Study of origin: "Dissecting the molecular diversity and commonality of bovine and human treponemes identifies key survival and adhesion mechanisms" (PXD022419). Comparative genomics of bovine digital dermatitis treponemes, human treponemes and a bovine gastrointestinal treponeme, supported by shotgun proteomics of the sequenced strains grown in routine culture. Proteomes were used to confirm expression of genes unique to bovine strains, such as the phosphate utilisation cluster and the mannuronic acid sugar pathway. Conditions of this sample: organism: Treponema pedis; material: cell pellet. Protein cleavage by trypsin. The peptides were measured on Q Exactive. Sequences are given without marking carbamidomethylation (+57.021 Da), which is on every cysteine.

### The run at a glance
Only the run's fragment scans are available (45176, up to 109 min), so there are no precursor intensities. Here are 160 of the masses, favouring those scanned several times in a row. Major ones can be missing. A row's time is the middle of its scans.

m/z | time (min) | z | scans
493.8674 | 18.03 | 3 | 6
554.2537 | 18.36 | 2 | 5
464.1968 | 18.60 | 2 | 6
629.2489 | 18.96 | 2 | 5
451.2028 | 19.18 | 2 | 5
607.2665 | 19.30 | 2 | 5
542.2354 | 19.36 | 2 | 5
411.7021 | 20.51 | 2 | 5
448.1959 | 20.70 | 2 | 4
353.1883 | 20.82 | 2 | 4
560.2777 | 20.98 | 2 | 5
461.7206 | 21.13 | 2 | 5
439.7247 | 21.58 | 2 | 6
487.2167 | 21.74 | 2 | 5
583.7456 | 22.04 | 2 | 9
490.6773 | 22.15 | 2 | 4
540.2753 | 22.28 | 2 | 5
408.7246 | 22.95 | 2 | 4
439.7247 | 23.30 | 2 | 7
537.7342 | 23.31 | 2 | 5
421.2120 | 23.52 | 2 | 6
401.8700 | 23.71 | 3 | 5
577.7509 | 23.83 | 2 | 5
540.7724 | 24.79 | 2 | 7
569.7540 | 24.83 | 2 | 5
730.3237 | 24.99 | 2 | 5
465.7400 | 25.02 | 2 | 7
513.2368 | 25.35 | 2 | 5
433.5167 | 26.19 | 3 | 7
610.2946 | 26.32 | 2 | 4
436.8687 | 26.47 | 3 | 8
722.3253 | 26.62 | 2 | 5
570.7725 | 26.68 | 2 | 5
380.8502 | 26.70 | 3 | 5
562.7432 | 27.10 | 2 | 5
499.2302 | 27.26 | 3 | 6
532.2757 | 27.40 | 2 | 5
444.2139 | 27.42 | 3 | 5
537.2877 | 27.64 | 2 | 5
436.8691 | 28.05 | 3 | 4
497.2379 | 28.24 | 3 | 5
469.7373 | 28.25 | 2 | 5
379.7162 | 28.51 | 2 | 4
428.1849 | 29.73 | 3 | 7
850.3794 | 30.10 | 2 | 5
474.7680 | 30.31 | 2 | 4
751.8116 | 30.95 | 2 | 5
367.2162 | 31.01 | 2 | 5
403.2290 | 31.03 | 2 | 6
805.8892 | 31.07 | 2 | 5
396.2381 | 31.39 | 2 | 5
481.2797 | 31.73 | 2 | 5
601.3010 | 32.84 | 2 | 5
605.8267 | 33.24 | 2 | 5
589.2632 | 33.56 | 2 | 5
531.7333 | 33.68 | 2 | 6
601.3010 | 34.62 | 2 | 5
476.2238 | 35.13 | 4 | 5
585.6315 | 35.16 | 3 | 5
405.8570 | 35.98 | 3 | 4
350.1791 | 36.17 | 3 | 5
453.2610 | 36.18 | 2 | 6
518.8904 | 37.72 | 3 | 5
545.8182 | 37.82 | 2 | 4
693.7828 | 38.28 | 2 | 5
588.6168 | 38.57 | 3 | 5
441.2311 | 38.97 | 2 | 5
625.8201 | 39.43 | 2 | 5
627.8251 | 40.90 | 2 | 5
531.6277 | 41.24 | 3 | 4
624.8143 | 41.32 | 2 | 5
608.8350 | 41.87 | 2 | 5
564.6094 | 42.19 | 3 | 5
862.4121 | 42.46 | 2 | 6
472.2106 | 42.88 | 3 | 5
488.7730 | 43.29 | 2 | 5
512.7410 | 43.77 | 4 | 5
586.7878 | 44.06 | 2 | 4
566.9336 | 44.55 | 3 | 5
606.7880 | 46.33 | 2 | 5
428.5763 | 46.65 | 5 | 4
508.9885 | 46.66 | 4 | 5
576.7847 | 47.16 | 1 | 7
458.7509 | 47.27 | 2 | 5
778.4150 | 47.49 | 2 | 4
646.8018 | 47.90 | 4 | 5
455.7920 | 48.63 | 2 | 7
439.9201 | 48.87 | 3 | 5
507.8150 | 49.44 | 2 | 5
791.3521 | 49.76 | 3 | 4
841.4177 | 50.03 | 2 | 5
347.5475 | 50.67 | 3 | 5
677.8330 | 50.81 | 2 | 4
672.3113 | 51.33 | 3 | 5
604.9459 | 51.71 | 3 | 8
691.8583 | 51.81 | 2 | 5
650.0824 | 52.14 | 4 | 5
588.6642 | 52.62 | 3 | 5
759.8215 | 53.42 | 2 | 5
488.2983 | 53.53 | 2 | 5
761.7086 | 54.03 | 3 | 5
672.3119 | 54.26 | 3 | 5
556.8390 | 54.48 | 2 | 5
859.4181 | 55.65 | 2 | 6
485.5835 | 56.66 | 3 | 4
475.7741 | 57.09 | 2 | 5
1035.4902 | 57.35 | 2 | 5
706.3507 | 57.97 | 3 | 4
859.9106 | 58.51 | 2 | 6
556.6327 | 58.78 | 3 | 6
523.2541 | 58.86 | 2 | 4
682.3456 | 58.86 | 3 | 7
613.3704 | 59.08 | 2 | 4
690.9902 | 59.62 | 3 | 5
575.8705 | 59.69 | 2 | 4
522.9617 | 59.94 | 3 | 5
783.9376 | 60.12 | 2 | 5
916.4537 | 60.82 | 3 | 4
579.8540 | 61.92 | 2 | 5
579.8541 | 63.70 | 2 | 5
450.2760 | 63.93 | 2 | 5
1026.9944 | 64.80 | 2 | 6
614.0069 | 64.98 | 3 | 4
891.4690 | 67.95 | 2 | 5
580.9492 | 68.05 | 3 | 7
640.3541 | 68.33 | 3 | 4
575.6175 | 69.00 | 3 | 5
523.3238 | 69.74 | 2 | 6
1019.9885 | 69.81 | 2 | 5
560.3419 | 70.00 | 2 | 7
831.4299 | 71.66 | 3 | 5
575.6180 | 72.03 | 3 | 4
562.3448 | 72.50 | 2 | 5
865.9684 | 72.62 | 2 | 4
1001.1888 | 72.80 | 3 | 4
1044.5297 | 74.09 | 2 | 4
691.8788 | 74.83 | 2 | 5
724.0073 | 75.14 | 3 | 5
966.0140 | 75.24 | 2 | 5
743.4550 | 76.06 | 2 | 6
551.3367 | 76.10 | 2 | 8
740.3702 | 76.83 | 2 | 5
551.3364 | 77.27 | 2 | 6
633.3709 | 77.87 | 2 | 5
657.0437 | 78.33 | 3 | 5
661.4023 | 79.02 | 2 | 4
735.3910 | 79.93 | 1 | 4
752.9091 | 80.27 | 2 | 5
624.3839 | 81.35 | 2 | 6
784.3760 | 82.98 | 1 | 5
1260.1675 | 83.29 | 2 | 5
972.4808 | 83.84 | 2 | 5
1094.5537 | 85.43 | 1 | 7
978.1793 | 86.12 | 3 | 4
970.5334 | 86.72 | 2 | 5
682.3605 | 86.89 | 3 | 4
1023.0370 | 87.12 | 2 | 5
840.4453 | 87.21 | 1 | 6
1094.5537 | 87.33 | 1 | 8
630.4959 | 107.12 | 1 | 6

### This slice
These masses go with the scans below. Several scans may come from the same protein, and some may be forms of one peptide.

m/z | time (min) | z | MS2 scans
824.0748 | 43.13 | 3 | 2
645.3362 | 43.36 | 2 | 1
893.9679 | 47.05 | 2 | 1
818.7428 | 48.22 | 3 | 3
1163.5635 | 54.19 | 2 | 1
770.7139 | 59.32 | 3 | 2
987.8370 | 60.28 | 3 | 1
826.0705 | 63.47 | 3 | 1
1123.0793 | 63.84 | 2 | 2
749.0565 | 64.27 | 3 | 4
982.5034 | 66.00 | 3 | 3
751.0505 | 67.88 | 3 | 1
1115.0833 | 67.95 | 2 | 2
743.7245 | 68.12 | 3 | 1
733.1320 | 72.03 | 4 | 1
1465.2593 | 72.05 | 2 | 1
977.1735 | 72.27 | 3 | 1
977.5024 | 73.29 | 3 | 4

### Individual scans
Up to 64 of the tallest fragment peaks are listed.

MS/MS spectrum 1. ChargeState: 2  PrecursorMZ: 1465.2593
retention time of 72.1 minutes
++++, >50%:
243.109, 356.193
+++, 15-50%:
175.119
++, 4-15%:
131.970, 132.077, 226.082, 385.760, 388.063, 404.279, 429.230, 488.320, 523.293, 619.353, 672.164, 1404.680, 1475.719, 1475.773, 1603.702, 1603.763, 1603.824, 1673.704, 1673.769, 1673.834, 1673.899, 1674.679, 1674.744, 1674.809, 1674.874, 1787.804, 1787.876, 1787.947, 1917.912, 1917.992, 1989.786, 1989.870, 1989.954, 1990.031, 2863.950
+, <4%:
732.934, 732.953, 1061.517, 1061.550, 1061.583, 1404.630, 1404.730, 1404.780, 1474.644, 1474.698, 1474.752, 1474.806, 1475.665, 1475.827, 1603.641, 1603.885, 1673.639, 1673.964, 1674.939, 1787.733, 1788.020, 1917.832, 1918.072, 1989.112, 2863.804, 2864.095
Leading candidate: NQILSNTGIAMLAQANNNSQQVMSLLR
Posterior probability: 0.90
Fragment ions:
- y1+, 175.119
- y4+, 488.320
- y5+, 619.353
- y9+, 1061.583
- y13+, 1474.752
- y15+, 1673.834
- y17+, 1917.992
- b2+, 243.109
- b3+, 356.193
- b2-NH3+, 226.082

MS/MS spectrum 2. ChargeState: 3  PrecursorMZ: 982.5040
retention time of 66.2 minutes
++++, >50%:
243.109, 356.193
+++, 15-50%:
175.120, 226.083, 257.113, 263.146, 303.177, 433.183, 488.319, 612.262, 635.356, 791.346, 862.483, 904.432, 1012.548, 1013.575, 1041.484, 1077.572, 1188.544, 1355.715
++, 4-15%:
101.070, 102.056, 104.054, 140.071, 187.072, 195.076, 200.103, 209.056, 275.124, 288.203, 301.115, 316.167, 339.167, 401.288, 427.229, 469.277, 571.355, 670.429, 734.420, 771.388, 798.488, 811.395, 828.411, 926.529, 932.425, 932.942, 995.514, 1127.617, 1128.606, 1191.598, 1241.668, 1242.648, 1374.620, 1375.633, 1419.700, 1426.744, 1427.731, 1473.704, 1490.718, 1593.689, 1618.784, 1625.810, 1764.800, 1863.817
Compared with scan 1, the neutral mass is about 15.99 Da heavier. Shared peaks include that scan's b2+, b3+, y1+ and y4+. Shifted by that mass: scan 1's y9+ to 1077.572, y13+ to 1490.718.
Leading candidate: NQILSNTGIAMLAQANNNSQQVM[Oxidation]SLLR
Posterior probability: 0.99
Fragment ions:
- y1+, 175.120
- y2+, 288.203
- y3+, 401.288
- y4+, 488.319
- y5+, 635.356
- y6+, 734.420
- y7+, 862.483
- y9+, 1077.572
- y10+, 1191.598
- y12+, 1419.700
- y13+, 1490.718
- y14+, 1618.784
- b2+, 243.109
- b3+, 356.193
- b4+, 469.277
- b7+, 771.388
- b8+, 828.411
- b10+, 1012.548
- y5-CH4SO+, 571.355
- y6-CH4SO+, 670.429
- y7-CH4SO+, 798.488
- y9-CH4SO+, 1013.575
- y10-CH4SO+, 1127.617
- y13-CH4SO+, 1426.744
- y13-NH3+, 1473.704
- b2-NH3+, 226.083
- b3-NH3+, 339.167
- b8-NH3+, 811.395
- b10-NH3+, 995.514
- int AQ, 200.103
- int IAM, 316.167
- immonium Q, 101.070
- immonium M, 104.054

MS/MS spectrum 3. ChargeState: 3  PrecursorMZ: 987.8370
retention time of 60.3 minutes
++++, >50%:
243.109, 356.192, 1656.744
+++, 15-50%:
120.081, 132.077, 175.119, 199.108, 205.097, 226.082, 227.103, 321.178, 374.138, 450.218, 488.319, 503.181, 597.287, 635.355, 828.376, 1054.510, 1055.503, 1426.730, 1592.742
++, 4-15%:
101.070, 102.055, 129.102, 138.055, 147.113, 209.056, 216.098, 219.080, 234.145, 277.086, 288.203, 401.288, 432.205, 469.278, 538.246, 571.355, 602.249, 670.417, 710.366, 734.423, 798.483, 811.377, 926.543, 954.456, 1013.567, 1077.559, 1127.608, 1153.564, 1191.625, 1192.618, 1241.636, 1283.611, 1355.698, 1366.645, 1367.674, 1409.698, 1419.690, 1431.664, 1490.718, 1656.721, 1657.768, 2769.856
Compared with scan 2, this peptide measures about 16.00 Da heavier. The peaks in common include scan 2's y1+, y2+, y3+, y4+, y5+, y6+, y10+ and y12+.
Leading candidate: NQILSNTGIAM[Oxidation]LAQANNNSQQVM[Oxidation]SLLR
Posterior probability: 0.99
Fragment ions:
- y1+, 175.119
- y2+, 288.203
- y3+, 401.288
- y4+, 488.319
- y5+, 635.355
- y6+, 734.423
- y10+, 1191.625
- y12+, 1419.690
- b2+, 243.109
- b3+, 356.192
- b4+, 469.278
- y5-CH4SO+, 571.355
- y7-CH4SO+, 798.483
- y8-CH4SO+, 926.543
- y12-CH4SO+, 1355.698
- b2-NH3+, 226.082
- immonium Q, 101.070
- y10+ isotope, 1192.618
Likely also present: FGLPEM[Oxidation]EVTNEIFESSK (2+, m/z 986.96): y1+ 147.113, b2+ 205.097, y2+ 234.145, y3+ 321.178, y4+ 450.218, y5+ 597.287, y9+ 1054.510

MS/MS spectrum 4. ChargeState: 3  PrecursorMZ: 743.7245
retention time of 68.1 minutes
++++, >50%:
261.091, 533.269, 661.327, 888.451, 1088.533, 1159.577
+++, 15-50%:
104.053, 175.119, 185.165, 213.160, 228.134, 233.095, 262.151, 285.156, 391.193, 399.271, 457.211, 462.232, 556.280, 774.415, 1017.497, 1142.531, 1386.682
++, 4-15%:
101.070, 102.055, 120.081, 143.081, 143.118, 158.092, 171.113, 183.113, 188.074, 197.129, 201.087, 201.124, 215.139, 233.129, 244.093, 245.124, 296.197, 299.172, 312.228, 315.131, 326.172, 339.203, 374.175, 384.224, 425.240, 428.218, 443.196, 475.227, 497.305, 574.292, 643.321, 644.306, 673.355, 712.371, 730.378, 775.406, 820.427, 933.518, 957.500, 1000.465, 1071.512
Leading candidate: MELTVVGINIAAENLQAAESR
Posterior probability: 0.99
Fragment ions:
- y1+, 175.119
- y2+, 262.151
- y3+, 391.193
- y4+, 462.232
- y5+, 533.269
- y6+, 661.327
- y7+, 774.415
- y8+, 888.451
- y9+, 1017.497
- y10+, 1088.533
- y11+, 1159.577
- y13+, 1386.682
- b2+, 261.091
- b3+, 374.175
- b4+, 475.227
- b5+, 574.292
- b6+, 673.355
- b7+, 730.378
- b9+, 957.500
- y1-NH3+, 158.092
- y2-NH3+, 245.124
- y6-H2O+, 643.321
- y6-NH3+, 644.306
- y9-NH3+, 1000.465
- y10-NH3+, 1071.512
- y11-NH3+, 1142.531
- b4-H2O+, 457.211
- b5-H2O+, 556.280
- b7-H2O+, 712.371
- a2+, 233.095
- int AA, 143.081
- int GI-CO, 143.118
- int GI, 171.113
- int TV-H2O, 183.113
- int LT-H2O, 197.129
- int AE, 201.087
- int TV, 201.124
- int LT, 215.139
- int IN, 228.134
- int EN, 244.093
- int GIN, 285.156
- int NIA, 299.172
- int AEN, 315.131
- int VGIN, 384.224
- int AENL, 428.218
- immonium Q, 101.070
- immonium E, 102.055
- immonium M, 104.053

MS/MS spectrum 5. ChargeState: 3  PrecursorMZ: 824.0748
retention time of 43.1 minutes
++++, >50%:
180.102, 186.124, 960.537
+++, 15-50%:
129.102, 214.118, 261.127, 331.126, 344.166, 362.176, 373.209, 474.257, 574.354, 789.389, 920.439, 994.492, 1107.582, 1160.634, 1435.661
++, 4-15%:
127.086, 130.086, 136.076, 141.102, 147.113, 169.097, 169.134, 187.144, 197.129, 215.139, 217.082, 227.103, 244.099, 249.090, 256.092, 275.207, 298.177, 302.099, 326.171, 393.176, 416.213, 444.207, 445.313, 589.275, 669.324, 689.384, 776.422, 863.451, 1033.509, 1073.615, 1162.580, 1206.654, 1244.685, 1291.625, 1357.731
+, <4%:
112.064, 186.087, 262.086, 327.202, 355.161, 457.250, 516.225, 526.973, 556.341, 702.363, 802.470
Leading candidate: IM[Oxidation]TIETADSANM[Oxidation]SIGTIDEGLKK
Posterior probability: 0.99
Fragment ions:
- y1+, 147.113
- y2+, 275.207
- y4+, 445.313
- y5+, 574.354
- y6+, 689.384
- y7+, 802.470
- y9+, 960.537
- y10+, 1073.615
- b2+, 261.127
- b3+, 362.176
- y1-H2O+, 129.102
- y1-NH3+, 130.086
- y5-H2O+, 556.341
- y13-CH4SO+, 1357.731
- y13-H2O++, 702.363
- b2-CH4SO+, 197.129
- b3-CH4SO+, 298.177
- b3-H2O+, 344.166
- b4-H2O+, 457.250
- int DEG, 302.099
Likely also present: NVGSEEIMSIDTPEK (2+, m/z 824.89): b2+ 214.118, y3+ 373.209, y4+ 474.257, y8+ 920.439, y13+ 1435.661

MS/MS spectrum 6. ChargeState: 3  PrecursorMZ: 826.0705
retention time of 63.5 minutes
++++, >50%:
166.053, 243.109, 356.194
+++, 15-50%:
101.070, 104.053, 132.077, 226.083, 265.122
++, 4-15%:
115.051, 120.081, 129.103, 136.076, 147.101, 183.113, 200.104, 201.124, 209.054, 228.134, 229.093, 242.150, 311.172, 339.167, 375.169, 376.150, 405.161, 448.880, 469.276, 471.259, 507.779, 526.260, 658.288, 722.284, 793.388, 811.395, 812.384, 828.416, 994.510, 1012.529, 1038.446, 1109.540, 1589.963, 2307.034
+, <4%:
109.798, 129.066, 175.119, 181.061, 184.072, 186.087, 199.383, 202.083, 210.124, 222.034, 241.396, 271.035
Compared with scan 2, this peptide measures about 469.30 Da lighter. The peaks in common include that scan's b2+, b3+, b4+, b8+ and b10+. Moved by the same mass: scan 2's y5+ to 166.053 (y1+ here), y6+ to 265.122 (y2+ here).
Leading candidate: NQILSNTGIAMLAQANNNSQQVM[Oxidation]
Posterior probability: 0.90
Fragment ions:
- y1+, 166.053
- y2+, 265.122
- b2+, 243.109
- b3+, 356.194
- b4+, 469.276
- b8+, 828.416
- b10+, 1012.529
- y2-CH4SO+, 201.124
- y3-H2O+, 375.169
- y3-NH3+, 376.150
- b2-NH3+, 226.083
- b3-NH3+, 339.167
- b8-NH3+, 811.395
- int SN-H2O, 184.072
- int AN, 186.087
- int AQ, 200.104
- int SN, 202.083
- int QV, 228.134
- int NN, 229.093
- int QI, 242.150
- immonium Q, 101.070
- immonium M, 104.053

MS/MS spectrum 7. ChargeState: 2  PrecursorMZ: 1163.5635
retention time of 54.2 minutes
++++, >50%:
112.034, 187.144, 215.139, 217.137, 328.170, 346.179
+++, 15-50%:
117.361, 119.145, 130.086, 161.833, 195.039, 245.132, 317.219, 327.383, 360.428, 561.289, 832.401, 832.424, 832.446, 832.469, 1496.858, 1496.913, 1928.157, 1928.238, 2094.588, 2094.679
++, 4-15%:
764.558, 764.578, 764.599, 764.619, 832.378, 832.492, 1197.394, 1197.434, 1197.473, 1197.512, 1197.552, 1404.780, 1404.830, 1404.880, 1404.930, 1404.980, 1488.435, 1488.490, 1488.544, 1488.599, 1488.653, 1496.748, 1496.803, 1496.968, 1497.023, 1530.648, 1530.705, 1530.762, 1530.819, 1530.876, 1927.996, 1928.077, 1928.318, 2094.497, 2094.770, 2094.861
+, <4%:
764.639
Leading candidate: IMTIETADSANM[Oxidation]SIGTIDEGLK
Posterior probability: 0.60
Fragment ions:
- y3+, 317.219
- y5+, 561.289
- y8+, 832.446
- b2+, 245.132
- b3+, 346.179
- y1-NH3+, 130.086
- b3-H2O+, 328.170
- a2+, 217.137

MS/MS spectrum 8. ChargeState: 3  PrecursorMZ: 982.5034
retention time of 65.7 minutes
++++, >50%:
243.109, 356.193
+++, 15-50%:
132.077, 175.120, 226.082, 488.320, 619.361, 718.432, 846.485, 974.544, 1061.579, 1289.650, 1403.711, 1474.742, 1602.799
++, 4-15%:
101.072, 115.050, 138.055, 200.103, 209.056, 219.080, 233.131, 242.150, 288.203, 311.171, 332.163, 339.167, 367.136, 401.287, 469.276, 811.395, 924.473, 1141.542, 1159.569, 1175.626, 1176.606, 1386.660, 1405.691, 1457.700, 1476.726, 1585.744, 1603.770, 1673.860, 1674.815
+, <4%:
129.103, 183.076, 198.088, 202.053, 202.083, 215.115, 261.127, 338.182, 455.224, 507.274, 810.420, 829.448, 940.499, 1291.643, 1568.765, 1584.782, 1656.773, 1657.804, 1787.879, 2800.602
The same precursor as scan 2 and at about the same time. A modification may sit on another residue here, which would move the fragments between the two sites. The peaks in common include that scan's b2+, b3+, b4+, y1+, y2+, y3+ and y4+.
Leading candidate: NQILSNTGIAM[Oxidation]LAQANNNSQQVMSLLR
Posterior probability: 0.99
Fragment ions:
- y1+, 175.120
- y2+, 288.203
- y3+, 401.287
- y4+, 488.320
- y5+, 619.361
- y6+, 718.432
- y7+, 846.485
- y8+, 974.544
- y9+, 1061.579
- y10+, 1175.626
- y11+, 1289.650
- y12+, 1403.711
- y13+, 1474.742
- y14+, 1602.799
- y15+, 1673.860
- b2+, 243.109
- b3+, 356.193
- b4+, 469.276
- b11+, 1159.569
- y7-NH3+, 829.448
- y13-NH3+, 1457.700
- y14-H2O+, 1584.782
- b2-NH3+, 226.082
- b3-H2O+, 338.182
- b3-NH3+, 339.167
- b8-H2O+, 810.420
- b8-NH3+, 811.395
- b9-NH3+, 924.473
- a2+, 215.115
- int AQ, 200.103
- int SN, 202.083
- int AM[Oxidation], 219.080
- int M[Oxidation]L-CO, 233.131
- int QI, 242.150
- int M[Oxidation]L, 261.127
- int IAM[Oxidation], 332.163
- immonium Q, 101.072

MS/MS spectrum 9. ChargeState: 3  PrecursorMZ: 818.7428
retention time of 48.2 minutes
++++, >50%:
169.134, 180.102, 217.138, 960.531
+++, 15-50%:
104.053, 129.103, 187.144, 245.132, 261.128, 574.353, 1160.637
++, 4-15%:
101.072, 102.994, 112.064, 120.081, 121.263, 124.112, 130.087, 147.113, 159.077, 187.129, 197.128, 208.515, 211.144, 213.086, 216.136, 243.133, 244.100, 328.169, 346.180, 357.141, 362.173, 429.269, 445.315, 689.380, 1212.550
Against scan 5, the neutral mass is about 16.00 Da lighter. The peaks in common include scan 5's y1+, y4+, y5+, y6+ and y9+. Moved by the same mass: scan 5's b2+ to 245.132, b3+ to 346.180.
Leading candidate: IMTIETADSANM[Oxidation]SIGTIDEGLKK
Posterior probability: 0.65
Lower-ranked matches: IM[Oxidation]TIETADSANMSIGTIDEGLKK, probability 0.25
Localization is not certain.
Fragment ions, assuming the first:
- y1+, 147.113
- y4+, 445.315
- y5+, 574.353
- y6+, 689.380
- y9+, 960.531
- y11+, 1160.637
- b2+, 245.132
- b3+, 346.180
- y1-H2O+, 129.103
- y1-NH3+, 130.087
- b3-H2O+, 328.169
- a2+, 217.138
- int SA, 159.077
- int IE, 243.133
- immonium M, 104.053

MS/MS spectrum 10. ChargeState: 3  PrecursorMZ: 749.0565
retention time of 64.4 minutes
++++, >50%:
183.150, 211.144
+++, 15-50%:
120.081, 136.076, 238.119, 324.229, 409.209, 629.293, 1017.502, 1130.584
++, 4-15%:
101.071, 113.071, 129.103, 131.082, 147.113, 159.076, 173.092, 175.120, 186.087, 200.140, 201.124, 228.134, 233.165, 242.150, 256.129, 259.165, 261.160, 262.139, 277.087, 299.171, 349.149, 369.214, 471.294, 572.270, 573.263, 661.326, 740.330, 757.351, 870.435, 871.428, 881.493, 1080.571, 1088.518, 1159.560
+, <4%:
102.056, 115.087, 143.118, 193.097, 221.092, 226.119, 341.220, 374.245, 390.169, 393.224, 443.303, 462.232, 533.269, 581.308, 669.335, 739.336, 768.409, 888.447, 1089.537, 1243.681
Against scan 4, this peptide measures about 16.00 Da heavier. Shared peaks include that scan's y1+, y4+, y5+, y6+, y8+, y9+, y10+ and y11+. Moved by the same mass: scan 4's b2+ to 277.087, b3+ to 390.169.
Leading candidate: M[Oxidation]ELTVVGINIAAENLQAAESR
Posterior probability: 0.99
Fragment ions:
- y1+, 175.120
- y4+, 462.232
- y5+, 533.269
- y6+, 661.326
- y8+, 888.447
- y9+, 1017.502
- y10+, 1088.518
- y11+, 1159.560
- b2+, 277.087
- b3+, 390.169
- y8-H2O+, 870.435
- y8-NH3+, 871.428
- b5-H2O+, 572.270
- immonium Q, 101.071
- immonium E, 102.056
Likely also present: GTPIIFIQGYFDK (2+, m/z 749.90): y1+ 147.113, b2+ 159.076, b3+ 256.129, y2+ 262.139, b4+ 369.214, y3+ 409.209, y5+ 629.293, y6+ 757.351, y9+ 1130.584, y10+ 1243.681

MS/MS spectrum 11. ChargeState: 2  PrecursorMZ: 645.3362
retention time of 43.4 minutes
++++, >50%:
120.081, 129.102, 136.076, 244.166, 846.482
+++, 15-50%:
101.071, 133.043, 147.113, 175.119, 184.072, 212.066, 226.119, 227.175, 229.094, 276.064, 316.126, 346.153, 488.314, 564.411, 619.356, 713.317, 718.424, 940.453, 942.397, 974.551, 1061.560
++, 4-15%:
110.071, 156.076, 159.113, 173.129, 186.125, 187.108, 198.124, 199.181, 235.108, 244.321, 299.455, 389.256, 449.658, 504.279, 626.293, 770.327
Compared with scan 1, the neutral mass is about 1639.85 Da lighter. The peaks in common include scan 1's y1+, y4+, y5+ and y9+.
Leading candidate: NNSQQVMSLLR
Posterior probability: 0.99
Fragment ions:
- y1+, 175.119
- y4+, 488.314
- y5+, 619.356
- y6+, 718.424
- y7+, 846.482
- y8+, 974.551
- y9+, 1061.560
- b2+, 229.094
- b3+, 316.126
- b2-NH3+, 212.066
- immonium Q, 101.071

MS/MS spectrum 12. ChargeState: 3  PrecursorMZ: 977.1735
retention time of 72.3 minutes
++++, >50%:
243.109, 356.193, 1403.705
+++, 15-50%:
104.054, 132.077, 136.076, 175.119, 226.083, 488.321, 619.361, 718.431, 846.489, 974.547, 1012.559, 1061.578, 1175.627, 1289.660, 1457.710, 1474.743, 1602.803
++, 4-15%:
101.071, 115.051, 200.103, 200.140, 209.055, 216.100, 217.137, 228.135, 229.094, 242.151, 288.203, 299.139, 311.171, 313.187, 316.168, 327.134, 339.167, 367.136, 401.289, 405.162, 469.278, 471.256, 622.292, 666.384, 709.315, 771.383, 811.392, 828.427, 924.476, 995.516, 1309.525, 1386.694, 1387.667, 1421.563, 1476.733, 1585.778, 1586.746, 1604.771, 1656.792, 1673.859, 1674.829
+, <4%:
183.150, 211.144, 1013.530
The same neutral mass as scan 1, in a different charge state and at about the same time. Recurring here: that scan's b2+, b3+, y1+, y4+, y5+, y9+, y13+ and y15+.
Leading candidate: NQILSNTGIAMLAQANNNSQQVMSLLR
Posterior probability: 0.99
Fragment ions:
- y1+, 175.119
- y2+, 288.203
- y3+, 401.289
- y4+, 488.321
- y5+, 619.361
- y6+, 718.431
- y7+, 846.489
- y8+, 974.547
- y9+, 1061.578
- y10+, 1175.627
- y11+, 1289.660
- y12+, 1403.705
- y13+, 1474.743
- y14+, 1602.803
- y15+, 1673.859
- b2+, 243.109
- b3+, 356.193
- b4+, 469.278
- b8+, 828.427
- y12-NH3+, 1386.694
- y13-NH3+, 1457.710
- y14-NH3+, 1585.778
- b2-NH3+, 226.083
- b3-NH3+, 339.167
- b8-NH3+, 811.392
- b9-NH3+, 924.476
- b10-NH3+, 995.516
- int AQ, 200.103
- int QV-CO, 200.140
- int NT, 216.100
- int QV, 228.135
- int NN, 229.094
- int QI, 242.151
- int LAQ, 313.187
- int IAM, 316.168
- immonium Q, 101.071
- immonium M, 104.054

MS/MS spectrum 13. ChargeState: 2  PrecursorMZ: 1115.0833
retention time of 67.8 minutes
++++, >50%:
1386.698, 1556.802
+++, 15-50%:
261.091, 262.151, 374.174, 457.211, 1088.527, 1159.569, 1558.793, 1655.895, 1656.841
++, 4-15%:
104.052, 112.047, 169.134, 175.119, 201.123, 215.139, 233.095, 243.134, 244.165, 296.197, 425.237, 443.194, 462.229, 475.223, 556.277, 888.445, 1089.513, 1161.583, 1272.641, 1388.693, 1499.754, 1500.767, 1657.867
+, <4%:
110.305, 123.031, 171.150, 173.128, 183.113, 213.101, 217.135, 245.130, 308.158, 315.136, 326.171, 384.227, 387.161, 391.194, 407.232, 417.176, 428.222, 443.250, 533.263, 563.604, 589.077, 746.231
Same neutral mass as scan 4, in a different charge state and at about the same time. Recurring here: scan 4's y2+, y3+, y4+, y5+, y8+, y10+, y11+ and y13+.
Leading candidate: MELTVVGINIAAENLQAAESR
Posterior probability: 0.99
Fragment ions:
- y1+, 175.119
- y2+, 262.151
- y3+, 391.194
- y4+, 462.229
- y5+, 533.263
- y8+, 888.445
- y10+, 1088.527
- y11+, 1159.569
- y12+, 1272.641
- y13+, 1386.698
- y15+, 1556.802
- y16+, 1655.895
- b2+, 261.091
- b3+, 374.174
- b4+, 475.223
- b4-H2O+, 457.211
- b5-H2O+, 556.277
- a2+, 233.095
- int TV-CO, 173.128
- int TV-H2O, 183.113
- int TV, 201.123
- int LT, 215.139
- int EL, 243.134
- int ELTV, 443.250
- immonium M, 104.052

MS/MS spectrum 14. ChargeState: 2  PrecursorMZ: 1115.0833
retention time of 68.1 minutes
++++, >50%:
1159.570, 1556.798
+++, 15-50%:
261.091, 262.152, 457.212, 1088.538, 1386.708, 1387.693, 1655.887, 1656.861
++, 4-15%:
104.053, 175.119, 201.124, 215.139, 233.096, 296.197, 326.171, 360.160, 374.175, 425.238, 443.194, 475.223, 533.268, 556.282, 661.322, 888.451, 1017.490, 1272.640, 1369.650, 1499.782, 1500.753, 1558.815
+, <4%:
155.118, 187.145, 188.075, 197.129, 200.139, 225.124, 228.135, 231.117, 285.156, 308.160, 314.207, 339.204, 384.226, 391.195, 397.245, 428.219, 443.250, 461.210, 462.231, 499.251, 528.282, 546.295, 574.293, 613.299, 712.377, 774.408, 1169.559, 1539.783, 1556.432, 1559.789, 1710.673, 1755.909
Same precursor as scan 13 and at about the same time. Recurring here: that scan's y5+, y8+, y10+, y11+, y12+, y13+, y15+ and y16+.
Leading candidate: MELTVVGINIAAENLQAAESR
Posterior probability: 0.99
Fragment ions:
- y1+, 175.119
- y2+, 262.152
- y3+, 391.195
- y4+, 462.231
- y5+, 533.268
- y6+, 661.322
- y7+, 774.408
- y8+, 888.451
- y9+, 1017.490
- y10+, 1088.538
- y11+, 1159.570
- y12+, 1272.640
- y13+, 1386.708
- y14+, 1499.782
- y15+, 1556.798
- y16+, 1655.887
- b2+, 261.091
- b3+, 374.175
- b4+, 475.223
- b5+, 574.293
- y15-NH3+, 1539.783
- b4-H2O+, 457.212
- b5-H2O+, 556.282
- b7-H2O+, 712.377
- a2+, 233.096
- a5+, 546.295
- int LT-CO, 187.145
- int LT-H2O, 197.129
- int IN-CO, 200.139
- int TV, 201.124
- int LT, 215.139
- int IN, 228.135
- int GIN, 285.156
- int LTV-H2O, 296.197
- int LTV, 314.207
- int VGIN, 384.226
- int ELTV, 443.250
- immonium M, 104.053

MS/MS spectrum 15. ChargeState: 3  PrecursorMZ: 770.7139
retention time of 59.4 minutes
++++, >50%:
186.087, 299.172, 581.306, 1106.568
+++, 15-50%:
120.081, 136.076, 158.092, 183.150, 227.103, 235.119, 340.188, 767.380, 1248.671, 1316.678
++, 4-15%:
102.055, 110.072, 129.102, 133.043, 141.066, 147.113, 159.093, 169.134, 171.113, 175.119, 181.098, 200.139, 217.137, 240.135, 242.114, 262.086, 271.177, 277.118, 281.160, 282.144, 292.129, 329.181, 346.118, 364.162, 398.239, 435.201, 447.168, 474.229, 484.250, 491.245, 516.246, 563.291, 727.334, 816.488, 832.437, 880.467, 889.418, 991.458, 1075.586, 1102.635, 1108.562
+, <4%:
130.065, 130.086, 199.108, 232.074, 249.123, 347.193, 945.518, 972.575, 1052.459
Leading candidate: IMTIETADSANMSIGTIDEGLK
Posterior probability: 0.60
Fragment ions:
- y1+, 147.113
- y8+, 832.437
- y9+, 945.518
- y1-H2O+, 129.102
- y1-NH3+, 130.086
- y6-NH3++, 329.181
- a2+, 217.137
- immonium E, 102.055
Likely also present: NAIVFTCANPIPEIWPHEAK (3+, m/z 769.73): b2+ 186.087, b3+ 299.172, y3+ 347.193, b4+ 398.239, y4+ 484.250, y5+ 581.306, y6+ 767.380, y7+ 880.467, y9+ 1106.568

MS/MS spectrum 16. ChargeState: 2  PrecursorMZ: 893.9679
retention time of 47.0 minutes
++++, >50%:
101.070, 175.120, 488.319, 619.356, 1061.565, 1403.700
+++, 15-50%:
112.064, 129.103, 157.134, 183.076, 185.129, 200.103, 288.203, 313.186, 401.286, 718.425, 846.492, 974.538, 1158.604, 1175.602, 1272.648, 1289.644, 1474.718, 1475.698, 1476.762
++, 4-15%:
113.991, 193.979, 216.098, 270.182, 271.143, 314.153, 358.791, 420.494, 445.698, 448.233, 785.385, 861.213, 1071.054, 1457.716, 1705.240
Compared with scan 11, this peptide measures about 497.26 Da heavier. Shared peaks include that scan's y1+, y4+, y5+, y6+, y7+, y8+ and y9+.
Leading candidate: LAQANNNSQQVMSLLR
Posterior probability: 0.99
Fragment ions:
- y1+, 175.120
- y2+, 288.203
- y3+, 401.286
- y4+, 488.319
- y5+, 619.356
- y6+, 718.425
- y7+, 846.492
- y8+, 974.538
- y9+, 1061.565
- y10+, 1175.602
- y11+, 1289.644
- y12+, 1403.700
- y13+, 1474.718
- b2+, 185.129
- b3+, 313.186
- y10-NH3+, 1158.604
- y11-NH3+, 1272.648
- y13-NH3+, 1457.716
- a2+, 157.134
- int AQ, 200.103
- int SQ, 216.098
- immonium Q, 101.070

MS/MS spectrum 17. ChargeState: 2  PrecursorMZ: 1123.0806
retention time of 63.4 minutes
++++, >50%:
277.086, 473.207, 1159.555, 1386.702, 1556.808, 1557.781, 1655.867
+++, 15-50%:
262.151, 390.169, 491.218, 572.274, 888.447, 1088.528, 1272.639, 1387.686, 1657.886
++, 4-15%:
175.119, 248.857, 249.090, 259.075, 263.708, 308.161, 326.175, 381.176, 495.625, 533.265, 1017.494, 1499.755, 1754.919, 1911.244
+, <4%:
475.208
The same neutral mass as scan 10, in a different charge state. Recurring here: scan 10's b2+, b3+, y1+, y5+, y8+, y9+, y10+ and y11+.
Leading candidate: M[Oxidation]ELTVVGINIAAENLQAAESR
Posterior probability: 0.99
Fragment ions:
- y1+, 175.119
- y2+, 262.151
- y5+, 533.265
- y8+, 888.447
- y9+, 1017.494
- y10+, 1088.528
- y11+, 1159.555
- y12+, 1272.639
- y13+, 1386.702
- y14+, 1499.755
- y15+, 1556.808
- y16+, 1655.867
- y17+, 1754.919
- b2+, 277.086
- b3+, 390.169
- b4+, 491.218
- b2-H2O+, 259.075
- b4-H2O+, 473.207
- b5-H2O+, 572.274
- a2+, 249.090

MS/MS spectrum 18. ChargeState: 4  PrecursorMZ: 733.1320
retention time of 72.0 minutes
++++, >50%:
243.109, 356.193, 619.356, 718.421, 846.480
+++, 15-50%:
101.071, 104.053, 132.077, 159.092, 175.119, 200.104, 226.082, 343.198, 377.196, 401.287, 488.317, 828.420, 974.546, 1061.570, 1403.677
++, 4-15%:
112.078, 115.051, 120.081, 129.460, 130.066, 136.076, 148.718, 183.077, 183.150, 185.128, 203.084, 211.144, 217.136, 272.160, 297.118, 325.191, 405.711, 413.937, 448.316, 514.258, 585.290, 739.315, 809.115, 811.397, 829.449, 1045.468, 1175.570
Same neutral mass as scan 12, at another charge and at about the same time. Recurring here: that scan's y1+, y3+, y4+, y5+, y6+, y7+, y8+ and y9+.
Leading candidate: NQILSNTGIAMLAQANNNSQQVMSLLR
Posterior probability: 0.90
Fragment ions:
- y1+, 175.119
- y3+, 401.287
- y4+, 488.317
- y5+, 619.356
- y6+, 718.421
- y7+, 846.480
- y8+, 974.546
- y9+, 1061.570
- b2+, 243.109
- b3+, 356.193
- b8+, 828.420
- y7-NH3+, 829.449
- b2-NH3+, 226.082
- b8-NH3+, 811.397
- int IA, 185.128
- int AQ, 200.104
- int AM, 203.084
- int TGI, 272.160
- int TGIA, 343.198
- immonium Q, 101.071
- immonium M, 104.053

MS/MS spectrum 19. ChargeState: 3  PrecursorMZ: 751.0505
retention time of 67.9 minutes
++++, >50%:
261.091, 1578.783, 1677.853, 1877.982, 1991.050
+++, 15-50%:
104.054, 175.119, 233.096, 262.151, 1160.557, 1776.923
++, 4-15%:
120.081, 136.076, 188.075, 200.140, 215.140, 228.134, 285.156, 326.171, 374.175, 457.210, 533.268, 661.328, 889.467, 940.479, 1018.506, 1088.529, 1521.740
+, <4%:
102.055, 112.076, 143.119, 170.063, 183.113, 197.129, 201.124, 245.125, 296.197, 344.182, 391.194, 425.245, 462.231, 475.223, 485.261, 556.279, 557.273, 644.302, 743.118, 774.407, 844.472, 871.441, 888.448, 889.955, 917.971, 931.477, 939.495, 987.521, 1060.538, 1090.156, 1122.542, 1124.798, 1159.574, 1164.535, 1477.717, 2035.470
Leading candidate: unidentified

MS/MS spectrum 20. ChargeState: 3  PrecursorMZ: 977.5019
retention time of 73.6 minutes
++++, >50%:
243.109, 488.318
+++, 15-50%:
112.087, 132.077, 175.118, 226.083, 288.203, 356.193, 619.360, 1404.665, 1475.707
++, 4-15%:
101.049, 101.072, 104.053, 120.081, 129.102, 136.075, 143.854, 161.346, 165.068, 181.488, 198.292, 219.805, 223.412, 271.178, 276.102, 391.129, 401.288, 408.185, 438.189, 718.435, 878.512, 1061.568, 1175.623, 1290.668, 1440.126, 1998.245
Compared with scan 1, the neutral mass is about 0.98 Da heavier. The peaks in common include scan 1's b2+, b3+, y1+, y4+, y5+ and y9+. Shifted by that mass: scan 1's y13+ to 1475.707.
Leading candidate: NQILSNTGIAMLAQANN[Deamidated]NSQQVMSLLR
Posterior probability: 0.70
Lower-ranked matches: NQILSNTGIAMLAQAN[Deamidated]NNSQQVMSLLR, probability 0.15; NQILSNTGIAMLAQANNN[Deamidated]SQQVMSLLR, probability 0.05
Localization is not certain.
Fragment ions, assuming the first:
- y1+, 175.118
- y2+, 288.203
- y3+, 401.288
- y4+, 488.318
- y5+, 619.360
- y6+, 718.435
- y9+, 1061.568
- y10+, 1175.623
- y11+, 1290.668
- y12+, 1404.665
- y13+, 1475.707
- b2+, 243.109
- b3+, 356.193
- y2-NH3+, 271.178
- b2-NH3+, 226.083
- immonium Q, 101.072
- immonium M, 104.053
- immonium R-NH3, 112.087

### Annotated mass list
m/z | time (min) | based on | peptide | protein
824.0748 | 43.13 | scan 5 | IM[Oxidation]TIETADSANM[Oxidation]SIGTIDEGLKK | Flagellin (S6A8Z3)
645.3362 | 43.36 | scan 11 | NNSQQVMSLLR | Flagellin (S6A8Z3)
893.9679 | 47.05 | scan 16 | LAQANNNSQQVMSLLR | Flagellin (S6A8Z3)
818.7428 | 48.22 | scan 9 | IMTIETADSANM[Oxidation]SIGTIDEGLKK (site uncertain) | Flagellin (S6A8Z3)
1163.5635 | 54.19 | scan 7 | IMTIETADSANM[Oxidation]SIGTIDEGLK (uncertain) | Flagellin (S6A8Z3), if the peptide is right
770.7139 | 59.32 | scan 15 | IMTIETADSANMSIGTIDEGLK (uncertain) | Flagellin (S6A8Z3), if the peptide is right
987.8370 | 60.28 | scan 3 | NQILSNTGIAM[Oxidation]LAQANNNSQQVM[Oxidation]SLLR | Flagellin (S6A8Z3)
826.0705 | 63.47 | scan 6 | NQILSNTGIAMLAQANNNSQQVM[Oxidation] | Flagellin (S6A8Z3)
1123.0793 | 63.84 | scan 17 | M[Oxidation]ELTVVGINIAAENLQAAESR | Flagellin (S6A8Z3)
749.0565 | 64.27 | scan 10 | M[Oxidation]ELTVVGINIAAENLQAAESR | Flagellin (S6A8Z3)
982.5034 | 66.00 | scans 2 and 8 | NQILSNTGIAM[Oxidation]LAQANNNSQQVMSLLR | Flagellin (S6A8Z3)
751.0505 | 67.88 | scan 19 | unknown | -
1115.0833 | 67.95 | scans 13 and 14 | MELTVVGINIAAENLQAAESR | Flagellin (S6A8Z3)
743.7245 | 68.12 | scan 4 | MELTVVGINIAAENLQAAESR | Flagellin (S6A8Z3)
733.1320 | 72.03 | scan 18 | NQILSNTGIAMLAQANNNSQQVMSLLR | Flagellin (S6A8Z3)
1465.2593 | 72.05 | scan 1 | NQILSNTGIAMLAQANNNSQQVMSLLR | Flagellin (S6A8Z3)
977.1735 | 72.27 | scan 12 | NQILSNTGIAMLAQANNNSQQVMSLLR | Flagellin (S6A8Z3)
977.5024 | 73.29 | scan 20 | NQILSNTGIAMLAQANN[Deamidated]NSQQVMSLLR (site uncertain) | Flagellin (S6A8Z3)

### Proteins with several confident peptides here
- Scans 1, 2, 3, 4, 5, 6, 8, 9, 10, 11, 12, 13, 14, 16, 17, 18 and 20: 6 peptides of Flagellin (TPE_2205, S6A8Z3, Treponema pedis). These scans cover residues 181-203, 218-238 and 254-280 of its 280 residues. Scans 7 and 15 may belong here too.